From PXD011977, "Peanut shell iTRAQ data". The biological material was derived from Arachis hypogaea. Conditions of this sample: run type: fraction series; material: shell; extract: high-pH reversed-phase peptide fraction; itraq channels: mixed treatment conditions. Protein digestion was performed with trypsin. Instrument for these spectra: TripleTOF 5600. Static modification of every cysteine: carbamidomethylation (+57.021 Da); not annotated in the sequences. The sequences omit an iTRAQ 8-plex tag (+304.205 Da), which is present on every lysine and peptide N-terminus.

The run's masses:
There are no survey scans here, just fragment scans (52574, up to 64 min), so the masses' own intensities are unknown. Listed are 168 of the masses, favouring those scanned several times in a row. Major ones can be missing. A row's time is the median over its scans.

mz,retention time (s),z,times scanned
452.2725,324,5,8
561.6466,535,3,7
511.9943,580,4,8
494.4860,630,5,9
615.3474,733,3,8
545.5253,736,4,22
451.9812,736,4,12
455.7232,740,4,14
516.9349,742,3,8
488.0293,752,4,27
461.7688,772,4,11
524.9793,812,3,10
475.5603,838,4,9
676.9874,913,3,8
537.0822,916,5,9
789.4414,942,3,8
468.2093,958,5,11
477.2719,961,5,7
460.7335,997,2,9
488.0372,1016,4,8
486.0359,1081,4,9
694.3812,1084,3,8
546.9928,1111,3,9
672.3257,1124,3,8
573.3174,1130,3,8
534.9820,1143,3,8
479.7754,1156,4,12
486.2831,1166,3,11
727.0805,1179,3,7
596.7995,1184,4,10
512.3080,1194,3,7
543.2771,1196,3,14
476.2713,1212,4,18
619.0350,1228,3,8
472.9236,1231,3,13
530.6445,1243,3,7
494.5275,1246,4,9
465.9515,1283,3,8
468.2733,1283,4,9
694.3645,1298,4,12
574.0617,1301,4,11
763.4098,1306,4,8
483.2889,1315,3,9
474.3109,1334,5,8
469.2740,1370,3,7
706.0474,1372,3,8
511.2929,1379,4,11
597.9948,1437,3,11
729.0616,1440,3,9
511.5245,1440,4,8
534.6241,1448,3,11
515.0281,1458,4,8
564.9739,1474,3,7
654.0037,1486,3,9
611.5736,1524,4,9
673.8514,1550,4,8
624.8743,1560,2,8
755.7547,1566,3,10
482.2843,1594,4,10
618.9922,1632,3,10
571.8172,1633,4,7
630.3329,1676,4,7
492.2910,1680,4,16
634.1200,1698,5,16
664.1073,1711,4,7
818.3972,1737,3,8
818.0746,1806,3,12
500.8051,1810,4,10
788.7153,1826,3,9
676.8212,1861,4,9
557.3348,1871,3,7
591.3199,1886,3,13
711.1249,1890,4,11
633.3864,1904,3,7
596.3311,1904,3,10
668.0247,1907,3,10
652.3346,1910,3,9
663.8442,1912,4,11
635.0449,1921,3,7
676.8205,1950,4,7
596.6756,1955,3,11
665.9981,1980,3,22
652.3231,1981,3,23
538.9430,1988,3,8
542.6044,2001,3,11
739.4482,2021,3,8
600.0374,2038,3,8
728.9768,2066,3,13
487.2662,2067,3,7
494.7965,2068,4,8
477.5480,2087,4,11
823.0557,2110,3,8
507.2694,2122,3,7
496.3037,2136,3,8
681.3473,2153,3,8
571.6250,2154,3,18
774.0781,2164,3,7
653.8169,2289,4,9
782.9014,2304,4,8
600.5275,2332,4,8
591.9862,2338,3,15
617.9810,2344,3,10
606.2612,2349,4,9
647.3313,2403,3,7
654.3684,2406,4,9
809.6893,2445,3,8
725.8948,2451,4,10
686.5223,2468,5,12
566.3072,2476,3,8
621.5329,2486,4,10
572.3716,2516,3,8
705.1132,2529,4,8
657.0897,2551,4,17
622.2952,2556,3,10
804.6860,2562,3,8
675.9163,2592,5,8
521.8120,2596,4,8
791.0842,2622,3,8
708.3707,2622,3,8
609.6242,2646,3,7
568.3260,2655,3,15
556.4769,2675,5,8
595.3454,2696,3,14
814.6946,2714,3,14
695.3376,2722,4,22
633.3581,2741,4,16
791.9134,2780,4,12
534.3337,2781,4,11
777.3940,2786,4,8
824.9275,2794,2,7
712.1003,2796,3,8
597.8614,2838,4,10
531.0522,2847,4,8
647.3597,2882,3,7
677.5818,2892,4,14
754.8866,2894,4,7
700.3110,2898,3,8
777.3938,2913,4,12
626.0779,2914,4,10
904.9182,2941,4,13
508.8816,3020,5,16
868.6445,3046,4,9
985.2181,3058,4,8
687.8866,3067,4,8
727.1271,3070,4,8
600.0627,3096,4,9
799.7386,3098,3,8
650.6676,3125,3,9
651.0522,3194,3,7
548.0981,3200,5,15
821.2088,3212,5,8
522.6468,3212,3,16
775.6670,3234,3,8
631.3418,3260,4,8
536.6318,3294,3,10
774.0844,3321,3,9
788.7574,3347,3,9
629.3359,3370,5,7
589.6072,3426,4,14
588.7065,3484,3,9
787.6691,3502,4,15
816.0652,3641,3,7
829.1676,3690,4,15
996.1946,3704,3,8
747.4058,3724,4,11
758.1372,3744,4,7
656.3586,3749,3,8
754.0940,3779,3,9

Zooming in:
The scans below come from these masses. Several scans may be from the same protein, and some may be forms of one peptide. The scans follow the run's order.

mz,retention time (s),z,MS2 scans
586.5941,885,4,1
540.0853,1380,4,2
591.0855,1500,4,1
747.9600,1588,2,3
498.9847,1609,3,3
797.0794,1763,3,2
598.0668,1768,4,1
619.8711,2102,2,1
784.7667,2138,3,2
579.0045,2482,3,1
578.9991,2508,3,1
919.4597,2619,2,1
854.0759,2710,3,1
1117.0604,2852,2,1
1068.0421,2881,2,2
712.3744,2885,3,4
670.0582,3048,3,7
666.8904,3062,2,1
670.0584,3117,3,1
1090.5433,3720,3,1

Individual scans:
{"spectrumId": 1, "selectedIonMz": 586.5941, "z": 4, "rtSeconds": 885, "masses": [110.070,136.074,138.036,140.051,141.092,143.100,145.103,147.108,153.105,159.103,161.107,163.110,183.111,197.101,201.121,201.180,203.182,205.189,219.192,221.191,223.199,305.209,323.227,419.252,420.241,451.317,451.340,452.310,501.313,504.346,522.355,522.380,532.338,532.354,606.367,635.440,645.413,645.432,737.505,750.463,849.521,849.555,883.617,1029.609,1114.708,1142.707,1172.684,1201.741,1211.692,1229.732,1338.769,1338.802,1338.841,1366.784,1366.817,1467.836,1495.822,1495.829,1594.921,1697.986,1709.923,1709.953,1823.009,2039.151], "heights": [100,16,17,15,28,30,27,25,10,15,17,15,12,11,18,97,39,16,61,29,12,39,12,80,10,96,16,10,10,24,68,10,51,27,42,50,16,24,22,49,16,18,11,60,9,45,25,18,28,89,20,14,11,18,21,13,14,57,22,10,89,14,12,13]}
Assignment: NLLNETNQDLKK with an M+1 precursor
ID confidence: toss-up, 40%
Close rivals: NLLNETN(deam)QDLKK (long shot, 10%); NLLN(deam)ETNQDLKK (long shot, 5%)
Deamidation and a 13C precursor both add about 1 Da.
Source protein: WIT1/2 N-terminal helical bundle domain-containing protein (Ahy_A03g016214, A0A445E2K3), if the peptide is right
Peak labels for the first candidate: 451.32 y1; 883.62 y2; 1697.99 y9; 419.25 b1; 532.34 b2; 645.43 b3; 504.35 a2

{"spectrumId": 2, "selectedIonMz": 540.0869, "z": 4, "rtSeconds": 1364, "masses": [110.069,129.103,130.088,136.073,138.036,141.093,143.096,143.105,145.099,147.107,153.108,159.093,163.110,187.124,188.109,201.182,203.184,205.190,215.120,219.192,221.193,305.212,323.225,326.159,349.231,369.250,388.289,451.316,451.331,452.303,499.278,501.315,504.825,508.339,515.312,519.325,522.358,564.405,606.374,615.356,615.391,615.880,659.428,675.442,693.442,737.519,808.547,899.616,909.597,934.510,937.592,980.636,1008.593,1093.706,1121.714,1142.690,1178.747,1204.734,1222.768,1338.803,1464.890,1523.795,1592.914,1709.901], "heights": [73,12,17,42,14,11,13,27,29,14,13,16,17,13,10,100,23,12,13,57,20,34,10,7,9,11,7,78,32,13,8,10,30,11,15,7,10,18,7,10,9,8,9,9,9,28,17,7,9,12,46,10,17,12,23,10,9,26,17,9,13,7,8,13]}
Assignment: KAEALTLEELK
ID confidence: near certain, 99%
Source protein: AAA+ ATPase domain-containing protein (Ahy_A03g012143, A0A445DSM1)
Peak labels: 451.32 y1; 564.41 y2; 693.44 y3; 737.52 b1; 808.55 b2; 937.59 b3; 504.83 b4^2+; 1121.71 b5; 1222.77 b6; 1464.89 b8; 675.44 y3-18; 1204.73 b6-18; 659.43 b7-18^2+; 909.60 a3; 305.21 cleaved tag

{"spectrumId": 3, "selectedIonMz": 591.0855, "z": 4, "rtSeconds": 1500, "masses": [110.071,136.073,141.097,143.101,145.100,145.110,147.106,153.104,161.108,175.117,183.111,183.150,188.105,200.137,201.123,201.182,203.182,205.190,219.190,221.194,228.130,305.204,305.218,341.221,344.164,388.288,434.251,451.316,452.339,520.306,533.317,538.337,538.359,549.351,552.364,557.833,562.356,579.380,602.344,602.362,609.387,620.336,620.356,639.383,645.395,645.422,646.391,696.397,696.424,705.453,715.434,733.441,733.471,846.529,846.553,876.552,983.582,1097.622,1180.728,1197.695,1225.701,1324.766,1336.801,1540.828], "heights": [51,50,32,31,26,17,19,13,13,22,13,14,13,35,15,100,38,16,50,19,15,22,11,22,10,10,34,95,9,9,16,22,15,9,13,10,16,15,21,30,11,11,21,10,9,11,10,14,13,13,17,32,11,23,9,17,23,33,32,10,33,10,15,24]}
Assignment: EVSLLHNQVTDLEQK
ID confidence: near certain, 99%
Source protein: WIT1/2 N-terminal helical bundle domain-containing protein (Ahy_A03g016214, A0A445E2K3)
Peak labels: 451.32 y1; 579.38 y2; 434.25 b1; 533.32 b2; 620.36 b3; 733.44 b4; 846.53 b5; 983.58 b6; 1097.62 b7; 1225.70 b8; 1324.77 b9; 1540.83 b11; 562.36 y2-17; 602.34 b3-18; 715.43 b4-18; 1197.70 a8; 110.07 H immonium

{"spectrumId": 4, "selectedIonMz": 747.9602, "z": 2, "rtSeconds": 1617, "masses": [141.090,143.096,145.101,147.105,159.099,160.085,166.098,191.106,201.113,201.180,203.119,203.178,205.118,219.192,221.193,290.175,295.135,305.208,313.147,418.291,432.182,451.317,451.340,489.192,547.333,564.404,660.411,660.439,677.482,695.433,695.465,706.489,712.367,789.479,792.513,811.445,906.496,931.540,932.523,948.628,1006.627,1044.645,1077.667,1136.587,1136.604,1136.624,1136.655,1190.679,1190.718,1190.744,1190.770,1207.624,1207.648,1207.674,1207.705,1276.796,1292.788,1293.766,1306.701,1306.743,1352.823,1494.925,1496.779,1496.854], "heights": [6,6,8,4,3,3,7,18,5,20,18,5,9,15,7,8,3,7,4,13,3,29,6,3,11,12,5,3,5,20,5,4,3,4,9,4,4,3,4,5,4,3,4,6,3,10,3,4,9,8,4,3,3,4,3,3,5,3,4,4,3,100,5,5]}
Assignment: LELEAALK
ID confidence: near certain, 99%
Source protein: WIT1/2 N-terminal helical bundle domain-containing protein (Ahy_A03g016214, A0A445E2K3)
Peak labels: 451.32 y1; 564.40 y2; 706.49 y4; 1077.67 y7; 418.29 b1; 547.33 b2; 660.41 b3; 789.48 b4; 931.54 b6; 1044.65 b7

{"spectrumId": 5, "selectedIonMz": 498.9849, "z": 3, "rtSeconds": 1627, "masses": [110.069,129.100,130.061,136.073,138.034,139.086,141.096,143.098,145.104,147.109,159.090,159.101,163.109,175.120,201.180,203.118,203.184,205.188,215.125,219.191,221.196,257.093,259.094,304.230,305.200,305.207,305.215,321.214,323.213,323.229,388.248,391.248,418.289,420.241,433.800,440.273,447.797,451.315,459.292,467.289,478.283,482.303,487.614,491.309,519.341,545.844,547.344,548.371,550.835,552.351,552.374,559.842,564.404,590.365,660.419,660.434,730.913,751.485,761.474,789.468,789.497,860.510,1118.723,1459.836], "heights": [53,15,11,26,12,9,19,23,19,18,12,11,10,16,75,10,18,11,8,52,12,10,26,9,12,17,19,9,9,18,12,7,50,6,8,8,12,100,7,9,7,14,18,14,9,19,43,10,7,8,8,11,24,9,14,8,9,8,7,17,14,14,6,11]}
The same neutral mass as scan 4, in a different charge state and at about the same time. Recurring here: scan 4's b1, b2, b3, b4, y1 and y2.
Assignment: LELEAALK
ID confidence: near certain, 99%
Source protein: WIT1/2 N-terminal helical bundle domain-containing protein (Ahy_A03g016214, A0A445E2K3)
Peak labels: 451.32 y1; 564.40 y2; 418.29 b1; 547.34 b2; 660.42 b3; 789.47 b4; 860.51 b5; 519.34 a2; 761.47 a4; 305.22 cleaved tag

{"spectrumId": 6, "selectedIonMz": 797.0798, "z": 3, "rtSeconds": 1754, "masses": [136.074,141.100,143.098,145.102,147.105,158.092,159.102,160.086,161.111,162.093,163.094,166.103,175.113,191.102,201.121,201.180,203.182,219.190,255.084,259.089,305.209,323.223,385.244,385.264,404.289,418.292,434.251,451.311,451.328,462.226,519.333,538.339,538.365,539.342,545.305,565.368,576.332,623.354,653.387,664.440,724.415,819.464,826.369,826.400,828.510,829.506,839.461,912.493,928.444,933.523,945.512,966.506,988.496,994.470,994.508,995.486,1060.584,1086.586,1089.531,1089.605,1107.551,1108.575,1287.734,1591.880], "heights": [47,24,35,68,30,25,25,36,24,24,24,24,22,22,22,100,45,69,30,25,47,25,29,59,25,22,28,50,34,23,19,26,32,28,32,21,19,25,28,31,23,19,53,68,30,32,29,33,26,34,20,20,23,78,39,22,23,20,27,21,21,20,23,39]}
Assignment: AGYDDPAIVTGLGTMDGK
ID confidence: very likely, 90%
Source protein: acetyl-CoA carboxytransferase (Ahy_A04g018311, A0A445DDG8)
Peak labels: 451.31 y1; 623.35 y3; 912.49 y6; 826.40 b5; 994.47 b7; 1107.55 b8; 1089.53 b8-18; 136.07 Y immonium; 305.21 cleaved tag

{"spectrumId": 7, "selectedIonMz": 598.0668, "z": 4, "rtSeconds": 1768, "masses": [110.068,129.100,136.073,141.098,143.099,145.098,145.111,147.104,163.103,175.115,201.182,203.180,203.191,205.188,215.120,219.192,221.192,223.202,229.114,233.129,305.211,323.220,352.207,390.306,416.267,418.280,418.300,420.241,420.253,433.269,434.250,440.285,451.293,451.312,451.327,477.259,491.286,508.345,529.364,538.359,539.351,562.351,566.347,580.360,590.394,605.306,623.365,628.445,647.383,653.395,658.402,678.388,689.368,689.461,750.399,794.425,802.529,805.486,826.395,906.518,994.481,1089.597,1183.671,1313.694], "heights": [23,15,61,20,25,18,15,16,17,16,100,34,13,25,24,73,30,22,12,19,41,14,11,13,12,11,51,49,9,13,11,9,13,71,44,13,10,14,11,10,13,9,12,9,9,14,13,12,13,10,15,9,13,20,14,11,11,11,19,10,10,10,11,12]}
Same neutral mass as scan 6, in a different charge state and at about the same time. Recurring here: scan 6's b5, b7, y1 and y3.
Assignment: AGYDDPAIVTGLGTMDGK
ID confidence: very likely, 90%
Source protein: acetyl-CoA carboxytransferase (Ahy_A04g018311, A0A445DDG8)
Peak labels: 451.31 y1; 508.35 y2; 623.37 y3; 433.27 b2; 826.40 b5; 994.48 b7; 136.07 Y immonium; 305.21 cleaved tag

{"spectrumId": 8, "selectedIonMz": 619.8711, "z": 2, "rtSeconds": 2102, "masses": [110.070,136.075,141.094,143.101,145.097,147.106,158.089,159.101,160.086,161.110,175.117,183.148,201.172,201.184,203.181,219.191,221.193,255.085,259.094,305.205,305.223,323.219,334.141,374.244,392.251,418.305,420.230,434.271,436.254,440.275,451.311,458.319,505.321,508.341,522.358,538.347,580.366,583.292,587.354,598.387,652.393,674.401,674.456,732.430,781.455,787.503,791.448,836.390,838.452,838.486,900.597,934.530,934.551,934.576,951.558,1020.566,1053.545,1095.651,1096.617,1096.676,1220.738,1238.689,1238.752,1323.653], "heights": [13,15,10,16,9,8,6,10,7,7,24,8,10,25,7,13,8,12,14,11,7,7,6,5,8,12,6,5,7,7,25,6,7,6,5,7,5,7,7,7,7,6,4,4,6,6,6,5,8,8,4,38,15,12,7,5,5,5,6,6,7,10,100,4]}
Assignment: SLFEGILR
ID confidence: very likely, 90%
Source protein: rRNA biogenesis protein RRP5 (Ahy_A02g004987, A0A445E5L4)
Peak labels: 175.12 y1; 587.35 y5; 392.25 b1; 505.32 b2; 652.39 b3; 781.46 b4; 838.45 b5; 951.56 b6

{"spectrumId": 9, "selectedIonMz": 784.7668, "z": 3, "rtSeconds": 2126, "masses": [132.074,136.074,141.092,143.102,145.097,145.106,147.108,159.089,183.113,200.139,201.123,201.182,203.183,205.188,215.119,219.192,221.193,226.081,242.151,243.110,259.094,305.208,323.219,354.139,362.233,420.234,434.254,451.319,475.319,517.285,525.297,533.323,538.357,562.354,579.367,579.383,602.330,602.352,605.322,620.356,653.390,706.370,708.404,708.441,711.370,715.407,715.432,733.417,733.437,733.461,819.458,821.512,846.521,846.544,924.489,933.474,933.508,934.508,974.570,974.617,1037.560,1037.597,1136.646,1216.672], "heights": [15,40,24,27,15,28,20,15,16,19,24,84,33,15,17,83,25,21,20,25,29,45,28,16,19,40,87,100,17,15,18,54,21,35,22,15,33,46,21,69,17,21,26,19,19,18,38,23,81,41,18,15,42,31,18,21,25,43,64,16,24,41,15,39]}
Assignment: EVSLLQNQVTDLEQK
ID confidence: near certain, 99%
Source protein: a variant or close relative of WIT1/2 N-terminal helical bundle domain-containing protein (Ahy_A03g016214, A0A445E2K3)
Peak labels: 451.32 y1; 579.38 y2; 821.51 y4; 1037.56 y6; 1136.65 y7; 434.25 b1; 533.32 b2; 620.36 b3; 733.44 b4; 846.52 b5; 974.57 b6; 1216.67 b8; 562.35 y2-17; 602.35 b3-18; 715.43 b4-18

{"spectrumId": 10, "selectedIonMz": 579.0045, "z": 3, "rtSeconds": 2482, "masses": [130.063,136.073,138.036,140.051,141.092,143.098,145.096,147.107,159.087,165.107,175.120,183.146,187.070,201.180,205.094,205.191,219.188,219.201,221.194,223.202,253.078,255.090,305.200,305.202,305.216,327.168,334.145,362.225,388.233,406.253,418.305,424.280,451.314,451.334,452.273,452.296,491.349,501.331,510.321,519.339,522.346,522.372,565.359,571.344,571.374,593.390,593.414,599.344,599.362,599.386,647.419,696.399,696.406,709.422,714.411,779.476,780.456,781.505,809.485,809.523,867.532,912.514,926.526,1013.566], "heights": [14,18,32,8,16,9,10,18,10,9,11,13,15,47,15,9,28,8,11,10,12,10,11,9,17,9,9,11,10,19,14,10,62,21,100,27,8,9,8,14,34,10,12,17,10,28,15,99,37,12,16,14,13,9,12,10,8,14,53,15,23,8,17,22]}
Assignment: FFPIFGEAAK
ID confidence: near certain, 99%
Source protein: Protein disulfide-isomerase (Ahy_B03g068510, A0A445A9X7)
Peak labels: 451.31 y1; 522.35 y2; 593.39 y3; 926.53 y6; 452.27 b1; 599.34 b2; 696.40 b3; 809.49 b4; 1013.57 b6; 424.28 a1; 571.34 a2

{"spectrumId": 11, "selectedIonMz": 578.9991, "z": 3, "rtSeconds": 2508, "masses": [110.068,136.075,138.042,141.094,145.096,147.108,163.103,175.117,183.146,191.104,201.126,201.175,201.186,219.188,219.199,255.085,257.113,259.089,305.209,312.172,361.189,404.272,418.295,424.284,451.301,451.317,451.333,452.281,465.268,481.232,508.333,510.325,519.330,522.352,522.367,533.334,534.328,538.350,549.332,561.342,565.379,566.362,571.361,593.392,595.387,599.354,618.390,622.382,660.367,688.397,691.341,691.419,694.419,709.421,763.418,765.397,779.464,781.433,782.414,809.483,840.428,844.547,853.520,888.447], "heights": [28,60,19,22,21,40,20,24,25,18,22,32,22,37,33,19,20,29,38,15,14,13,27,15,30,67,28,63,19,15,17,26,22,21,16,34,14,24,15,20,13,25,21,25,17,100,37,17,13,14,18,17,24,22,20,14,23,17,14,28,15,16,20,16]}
The same precursor as scan 10 and at about the same time. Recurring here: that scan's b1, b2, b4, y1, y2 and y3.
Assignment: FFPIFGEAAK
ID confidence: near certain, 99%
Source protein: Protein disulfide-isomerase (Ahy_B03g068510, A0A445A9X7)
Peak labels: 451.32 y1; 522.35 y2; 593.39 y3; 779.46 y5; 452.28 b1; 599.35 b2; 809.48 b4; 424.28 a1; 571.36 a2

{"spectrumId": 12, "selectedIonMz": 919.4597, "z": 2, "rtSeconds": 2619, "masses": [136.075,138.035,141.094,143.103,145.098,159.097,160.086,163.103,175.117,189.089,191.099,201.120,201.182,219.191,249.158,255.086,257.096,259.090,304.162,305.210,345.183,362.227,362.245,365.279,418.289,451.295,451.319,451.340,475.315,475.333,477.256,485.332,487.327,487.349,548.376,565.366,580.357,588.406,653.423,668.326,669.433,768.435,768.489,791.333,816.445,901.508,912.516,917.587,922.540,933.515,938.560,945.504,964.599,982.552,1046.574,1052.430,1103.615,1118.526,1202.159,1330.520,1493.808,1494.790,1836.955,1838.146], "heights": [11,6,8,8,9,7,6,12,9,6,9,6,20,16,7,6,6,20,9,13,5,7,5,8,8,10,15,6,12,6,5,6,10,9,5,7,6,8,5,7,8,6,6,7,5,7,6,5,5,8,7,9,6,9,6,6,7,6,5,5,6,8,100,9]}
Assignment: GILMWEEIEEQ(deam)R
ID confidence: long shot, 25%
Close rivals: GARTGRGSEEATGER (long shot, 15%); GILMWEEIEEQR with an M+1 precursor (long shot, 10%)
Source protein: PB1 domain-containing protein (Ahy_A08g040936, A0A445C131), if the peptide is right
Peak labels for the first candidate: 175.12 y1; 304.16 y2; 362.23 b1; 475.32 b2; 588.41 b3; 305.21 cleaved tag

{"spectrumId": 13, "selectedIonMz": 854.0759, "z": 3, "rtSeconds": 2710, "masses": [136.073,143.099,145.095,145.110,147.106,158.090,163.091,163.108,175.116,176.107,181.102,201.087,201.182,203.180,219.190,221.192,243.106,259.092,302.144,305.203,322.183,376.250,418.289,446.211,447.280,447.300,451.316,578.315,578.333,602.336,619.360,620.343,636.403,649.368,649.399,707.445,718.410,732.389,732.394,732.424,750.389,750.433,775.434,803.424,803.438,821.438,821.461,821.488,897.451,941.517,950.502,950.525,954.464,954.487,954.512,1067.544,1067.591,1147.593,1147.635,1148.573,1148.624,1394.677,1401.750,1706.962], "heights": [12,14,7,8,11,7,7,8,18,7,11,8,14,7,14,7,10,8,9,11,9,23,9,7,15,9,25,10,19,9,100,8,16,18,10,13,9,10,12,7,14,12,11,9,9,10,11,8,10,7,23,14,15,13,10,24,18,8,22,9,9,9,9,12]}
Assignment: AAMATAEVDDDVLGYDPTVFR
ID confidence: near certain, 99%
Source protein: low-specificity L-threonine aldolase (DS421_19g654720, A0A6B9V8D9)
Peak labels: 175.12 y1; 322.18 y2; 619.36 y5; 897.45 y7; 954.46 y8; 1067.54 y9; 376.25 b1; 447.28 b2; 578.33 b3; 649.37 b4; 821.44 b6; 950.50 b7; 158.09 y1-17; 602.34 y5-17; 1148.62 y10-18; 732.39 b5-18; 803.44 b6-18; 201.09 internal-AE; 136.07 Y immonium

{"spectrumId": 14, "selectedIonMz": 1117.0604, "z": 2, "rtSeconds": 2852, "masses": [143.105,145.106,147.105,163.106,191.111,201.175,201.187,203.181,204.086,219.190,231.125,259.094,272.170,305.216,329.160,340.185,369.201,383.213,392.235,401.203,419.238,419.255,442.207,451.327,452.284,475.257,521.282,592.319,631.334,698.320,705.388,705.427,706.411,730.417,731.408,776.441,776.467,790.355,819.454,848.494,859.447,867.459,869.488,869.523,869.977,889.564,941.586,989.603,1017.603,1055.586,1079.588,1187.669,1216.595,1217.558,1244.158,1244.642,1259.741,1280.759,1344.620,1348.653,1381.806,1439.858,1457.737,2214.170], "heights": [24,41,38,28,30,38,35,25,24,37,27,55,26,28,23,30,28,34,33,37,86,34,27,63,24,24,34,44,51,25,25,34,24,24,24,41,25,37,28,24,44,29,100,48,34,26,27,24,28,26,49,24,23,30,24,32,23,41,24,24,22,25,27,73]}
Assignment: SEALALQLEDEVPDFPR
ID confidence: near certain, 99%
Source protein: rRNA biogenesis protein RRP5 (Ahy_A02g004987, A0A445E5L4)
Peak labels: 272.17 y2; 419.24 y3; 859.45 y7; 1216.60 y10; 1344.62 y11; 1457.74 y12; 392.24 b1; 521.28 b2; 592.32 b3; 776.44 b5; 1017.60 b7

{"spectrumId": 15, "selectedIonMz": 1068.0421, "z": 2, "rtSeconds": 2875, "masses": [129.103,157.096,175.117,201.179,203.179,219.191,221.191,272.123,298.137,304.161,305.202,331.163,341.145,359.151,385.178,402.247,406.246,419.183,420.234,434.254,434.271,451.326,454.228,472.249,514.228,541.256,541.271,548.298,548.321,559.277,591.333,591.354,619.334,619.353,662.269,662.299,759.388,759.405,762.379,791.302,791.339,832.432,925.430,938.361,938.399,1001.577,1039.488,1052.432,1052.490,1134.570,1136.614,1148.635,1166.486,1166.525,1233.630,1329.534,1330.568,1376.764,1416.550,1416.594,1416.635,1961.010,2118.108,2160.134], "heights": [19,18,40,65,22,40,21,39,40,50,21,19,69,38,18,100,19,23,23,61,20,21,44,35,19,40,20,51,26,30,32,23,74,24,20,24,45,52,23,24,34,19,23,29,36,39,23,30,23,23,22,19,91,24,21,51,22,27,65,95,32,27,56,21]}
Assignment: ENAPSVVFIDELDAVGR
ID confidence: near certain, 99%
Source protein: AAA+ ATPase domain-containing protein (Ahy_A03g012143, A0A445DSM1)
Peak labels: 175.12 y1; 402.25 y4; 759.41 y7; 1134.57 y10; 1233.63 y11; 434.25 b1; 548.30 b2; 619.33 b3; 1001.58 b7; 1148.64 b8; 1961.01 b16; 559.28 y10-17^2+; 591.33 a3

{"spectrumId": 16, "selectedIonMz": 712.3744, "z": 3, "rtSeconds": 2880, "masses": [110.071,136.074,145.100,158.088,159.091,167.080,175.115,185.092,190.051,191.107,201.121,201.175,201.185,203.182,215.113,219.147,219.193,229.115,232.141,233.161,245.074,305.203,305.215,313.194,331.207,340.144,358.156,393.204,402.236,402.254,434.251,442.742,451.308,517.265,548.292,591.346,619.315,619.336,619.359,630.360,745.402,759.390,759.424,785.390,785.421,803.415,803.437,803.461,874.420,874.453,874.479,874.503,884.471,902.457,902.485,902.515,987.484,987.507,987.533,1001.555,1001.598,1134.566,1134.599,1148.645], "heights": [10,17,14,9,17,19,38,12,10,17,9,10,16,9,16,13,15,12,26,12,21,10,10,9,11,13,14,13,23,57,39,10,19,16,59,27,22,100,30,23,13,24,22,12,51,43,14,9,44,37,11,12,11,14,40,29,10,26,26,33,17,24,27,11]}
The same neutral mass as scan 15, at another charge and at about the same time. Recurring here: scan 15's b1, b2, b3, b7, b8, y4, y7 and y10.
Assignment: ENAPSVVFIDELDAVGR
ID confidence: near certain, 99%
Source protein: AAA+ ATPase domain-containing protein (Ahy_A03g012143, A0A445DSM1)
Peak labels: 232.14 y2; 331.21 y3; 402.25 y4; 517.27 y5; 630.36 y6; 759.39 y7; 874.42 y8; 987.51 y9; 1134.57 y10; 434.25 b1; 548.29 b2; 619.34 b3; 803.42 b5; 902.49 b6; 1001.56 b7; 1148.65 b8; 215.11 y2-17; 785.42 b5-18; 884.47 b6-18; 591.35 a3; 167.08 internal-PS-18; 185.09 internal-PS; 201.12 internal-ID-28; 229.12 internal-ID; 245.07 internal-DE; 358.16 internal-IDE

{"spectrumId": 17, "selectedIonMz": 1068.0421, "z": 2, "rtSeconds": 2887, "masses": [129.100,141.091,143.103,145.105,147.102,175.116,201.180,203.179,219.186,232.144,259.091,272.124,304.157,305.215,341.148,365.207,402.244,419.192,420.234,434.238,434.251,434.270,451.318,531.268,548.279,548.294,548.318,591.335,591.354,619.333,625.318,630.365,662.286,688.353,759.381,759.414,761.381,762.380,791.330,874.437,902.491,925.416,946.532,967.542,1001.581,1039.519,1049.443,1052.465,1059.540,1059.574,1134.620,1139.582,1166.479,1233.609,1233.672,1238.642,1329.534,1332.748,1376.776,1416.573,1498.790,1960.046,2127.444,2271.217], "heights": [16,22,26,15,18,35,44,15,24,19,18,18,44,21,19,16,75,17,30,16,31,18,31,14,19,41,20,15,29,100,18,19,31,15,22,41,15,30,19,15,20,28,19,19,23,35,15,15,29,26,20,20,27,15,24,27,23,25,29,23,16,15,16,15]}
The same precursor as scan 15 and at about the same time. Recurring here: scan 15's b1, b2, b3, y1, y4 and y7.
Assignment: ENAPSVVFIDELDAVGR
ID confidence: near certain, 99%
Source protein: AAA+ ATPase domain-containing protein (Ahy_A03g012143, A0A445DSM1)
Peak labels: 175.12 y1; 232.14 y2; 402.24 y4; 630.37 y6; 759.41 y7; 874.44 y8; 1233.67 y11; 434.25 b1; 548.29 b2; 619.33 b3; 902.49 b6; 1498.79 y14-18; 531.27 b2-17; 591.34 a3; 1059.54 p-17^2+; 305.22 cleaved tag

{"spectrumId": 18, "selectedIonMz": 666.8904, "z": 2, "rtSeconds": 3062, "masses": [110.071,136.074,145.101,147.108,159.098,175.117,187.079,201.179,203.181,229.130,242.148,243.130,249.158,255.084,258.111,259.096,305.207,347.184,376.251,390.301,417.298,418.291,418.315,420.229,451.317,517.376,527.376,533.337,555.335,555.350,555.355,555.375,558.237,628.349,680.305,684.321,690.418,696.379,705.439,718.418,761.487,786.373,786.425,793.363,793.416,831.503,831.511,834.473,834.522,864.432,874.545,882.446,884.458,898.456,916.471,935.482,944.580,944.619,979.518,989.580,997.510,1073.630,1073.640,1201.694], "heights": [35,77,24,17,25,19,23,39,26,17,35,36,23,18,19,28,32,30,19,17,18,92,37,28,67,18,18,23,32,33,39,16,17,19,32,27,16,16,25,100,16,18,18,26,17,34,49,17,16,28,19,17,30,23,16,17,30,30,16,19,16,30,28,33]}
Assignment: LHYILEQL
ID confidence: near certain, 99%
Source protein: PB1 domain-containing protein (Ahy_A08g040936, A0A445C131)
Peak labels: 555.36 b2; 718.42 b3; 831.50 b4; 944.58 b5; 1073.63 b6; 1201.69 b7; 242.15 y2-18; 390.30 a1; 690.42 a3; 110.07 H immonium; 136.07 Y immonium

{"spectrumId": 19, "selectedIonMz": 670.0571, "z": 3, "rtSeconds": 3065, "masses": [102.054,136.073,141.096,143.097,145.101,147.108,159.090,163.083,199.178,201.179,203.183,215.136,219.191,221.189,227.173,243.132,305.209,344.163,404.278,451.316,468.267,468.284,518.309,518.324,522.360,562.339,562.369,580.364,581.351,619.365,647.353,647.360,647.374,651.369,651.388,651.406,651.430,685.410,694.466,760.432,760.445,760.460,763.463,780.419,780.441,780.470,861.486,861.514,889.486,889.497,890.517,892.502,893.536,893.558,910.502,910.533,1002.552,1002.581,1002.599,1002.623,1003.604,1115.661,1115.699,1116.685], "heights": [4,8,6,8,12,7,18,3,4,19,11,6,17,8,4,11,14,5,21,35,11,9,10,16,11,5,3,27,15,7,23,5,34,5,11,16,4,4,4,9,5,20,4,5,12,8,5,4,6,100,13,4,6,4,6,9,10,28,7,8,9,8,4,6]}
Assignment: VNELELLLEAEK
ID confidence: near certain, 99%
Source protein: WIT1/2 N-terminal helical bundle domain-containing protein (Ahy_A03g016214, A0A445E2K3)
Peak labels: 451.32 y1; 580.36 y2; 651.41 y3; 780.44 y4; 893.54 y5; 404.28 b1; 518.32 b2; 647.36 b3; 760.45 b4; 889.50 b5; 1002.58 b6; 1115.66 b7; 562.34 y2-18; 619.37 a3; 102.05 E immonium

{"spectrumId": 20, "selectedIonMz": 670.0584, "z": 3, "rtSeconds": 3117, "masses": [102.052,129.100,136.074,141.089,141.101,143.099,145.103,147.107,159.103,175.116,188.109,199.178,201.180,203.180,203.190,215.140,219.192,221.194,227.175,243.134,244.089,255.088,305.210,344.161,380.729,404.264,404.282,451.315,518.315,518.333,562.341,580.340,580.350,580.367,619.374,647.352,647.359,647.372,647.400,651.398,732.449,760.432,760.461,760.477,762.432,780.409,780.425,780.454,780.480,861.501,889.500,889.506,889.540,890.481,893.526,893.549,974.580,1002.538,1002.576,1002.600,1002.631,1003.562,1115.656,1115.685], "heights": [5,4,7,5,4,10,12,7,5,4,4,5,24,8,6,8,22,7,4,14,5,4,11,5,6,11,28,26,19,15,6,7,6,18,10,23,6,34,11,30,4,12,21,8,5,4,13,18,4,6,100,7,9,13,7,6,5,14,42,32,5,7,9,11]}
The same precursor as scan 19. Recurring here: that scan's b5, b6, b7, y1, y2, y3, y4 and y5.
Assignment: VNELELLLEAEK
ID confidence: near certain, 99%
Source protein: WIT1/2 N-terminal helical bundle domain-containing protein (Ahy_A03g016214, A0A445E2K3)
Peak labels: 451.32 y1; 580.37 y2; 651.40 y3; 780.45 y4; 893.53 y5; 404.28 b1; 518.33 b2; 647.37 b3; 760.46 b4; 889.50 b5; 1002.58 b6; 1115.66 b7; 562.34 y2-18; 762.43 y4-18; 619.37 a3; 861.50 a5; 974.58 a6; 215.14 internal-EL-28; 227.18 internal-LL; 243.13 internal-EL

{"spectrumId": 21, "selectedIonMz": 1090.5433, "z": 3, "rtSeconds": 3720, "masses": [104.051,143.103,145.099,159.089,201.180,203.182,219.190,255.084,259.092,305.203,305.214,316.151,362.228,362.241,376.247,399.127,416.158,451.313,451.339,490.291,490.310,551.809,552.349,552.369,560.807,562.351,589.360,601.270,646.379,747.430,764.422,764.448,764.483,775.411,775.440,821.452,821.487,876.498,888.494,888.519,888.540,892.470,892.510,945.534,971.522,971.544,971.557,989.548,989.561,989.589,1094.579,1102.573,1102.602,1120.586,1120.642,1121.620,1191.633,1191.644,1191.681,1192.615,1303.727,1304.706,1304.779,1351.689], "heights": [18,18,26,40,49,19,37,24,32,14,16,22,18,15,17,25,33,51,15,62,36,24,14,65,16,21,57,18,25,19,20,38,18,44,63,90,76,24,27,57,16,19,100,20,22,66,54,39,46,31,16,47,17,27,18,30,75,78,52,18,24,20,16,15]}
Assignment: GQVGELTMALSDLLWNDMVAGPDTK
ID confidence: near certain, 99%
Source protein: aminodeoxychorismate lyase (Ahy_B08g092532, A0A444Y468)
Peak labels: 451.31 y1; 552.37 y2; 764.45 y4; 821.45 y5; 892.51 y6; 1351.69 y10; 362.23 b1; 490.29 b2; 589.36 b3; 646.38 b4; 775.41 b5; 888.52 b6; 989.56 b7; 1120.59 b8; 1191.63 b9; 1304.71 b10; 747.43 y4-17; 971.54 b7-18; 1102.57 b8-18; 316.15 internal-LSD; 416.16 internal-WND; 104.05 M immonium; 159.09 W immonium; 305.21 cleaved tag

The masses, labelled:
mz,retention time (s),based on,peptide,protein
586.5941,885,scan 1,NLLNETNQDLKK with an M+1 precursor (only a guess),"WIT1/2 N-terminal helical bundle domain-containing protein (A0A445E2K3), if the peptide is right"
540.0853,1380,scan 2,KAEALTLEELK,AAA+ ATPase domain-containing protein (A0A445DSM1)
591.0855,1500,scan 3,EVSLLHNQVTDLEQK,WIT1/2 N-terminal helical bundle domain-containing protein (A0A445E2K3)
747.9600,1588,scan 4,LELEAALK,WIT1/2 N-terminal helical bundle domain-containing protein (A0A445E2K3)
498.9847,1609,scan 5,LELEAALK,WIT1/2 N-terminal helical bundle domain-containing protein (A0A445E2K3)
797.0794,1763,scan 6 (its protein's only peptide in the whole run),AGYDDPAIVTGLGTMDGK,acetyl-CoA carboxytransferase (A0A445DDG8) (rests on one peptide)
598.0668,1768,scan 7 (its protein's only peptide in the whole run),AGYDDPAIVTGLGTMDGK,acetyl-CoA carboxytransferase (A0A445DDG8) (rests on one peptide)
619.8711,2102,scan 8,SLFEGILR,rRNA biogenesis protein RRP5 (A0A445E5L4)
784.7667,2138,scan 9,EVSLLQNQVTDLEQK,a variant or close relative of WIT1/2 N-terminal helical bundle domain-containing protein (A0A445E2K3)
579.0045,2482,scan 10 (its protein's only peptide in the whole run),FFPIFGEAAK,Protein disulfide-isomerase (A0A445A9X7) (rests on one peptide)
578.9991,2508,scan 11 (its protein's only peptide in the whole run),FFPIFGEAAK,Protein disulfide-isomerase (A0A445A9X7) (rests on one peptide)
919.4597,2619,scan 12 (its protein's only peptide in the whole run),GILMWEEIEEQ(deam)R (only a guess),"PB1 domain-containing protein (A0A445C131), if the peptide is right (rests on one peptide)"
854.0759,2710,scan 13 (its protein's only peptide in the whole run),AAMATAEVDDDVLGYDPTVFR,low-specificity L-threonine aldolase (A0A6B9V8D9) (rests on one peptide)
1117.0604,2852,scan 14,SEALALQLEDEVPDFPR,rRNA biogenesis protein RRP5 (A0A445E5L4)
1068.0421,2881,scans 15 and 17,ENAPSVVFIDELDAVGR,AAA+ ATPase domain-containing protein (A0A445DSM1)
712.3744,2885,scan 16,ENAPSVVFIDELDAVGR,AAA+ ATPase domain-containing protein (A0A445DSM1)
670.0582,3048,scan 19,VNELELLLEAEK,WIT1/2 N-terminal helical bundle domain-containing protein (A0A445E2K3)
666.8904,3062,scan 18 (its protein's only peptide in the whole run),LHYILEQL,PB1 domain-containing protein (A0A445C131) (rests on one peptide)
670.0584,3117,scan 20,VNELELLLEAEK,WIT1/2 N-terminal helical bundle domain-containing protein (A0A445E2K3)
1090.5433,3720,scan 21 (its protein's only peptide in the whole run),GQVGELTMALSDLLWNDMVAGPDTK,aminodeoxychorismate lyase (A0A444Y468) (rests on one peptide)

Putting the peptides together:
- Scans 2, 15, 16 and 17: 2 peptides of AAA+ ATPase domain-containing protein (Ahy_A03g012143, A0A445DSM1). These scans cover residues 97-107 and 514-530 of its 877 residues.
- Scans 3, 4, 5, 9, 19 and 20: 4 peptides of WIT1/2 N-terminal helical bundle domain-containing protein (Ahy_A03g016214, A0A445E2K3) or of its close relatives. Scan 1 may belong here too.
- Scans 8 and 14: 2 peptides of rRNA biogenesis protein RRP5 (Ahy_A02g004987, A0A445E5L4). These scans cover residues 48-64 and 1917-1924 of its 2002 residues.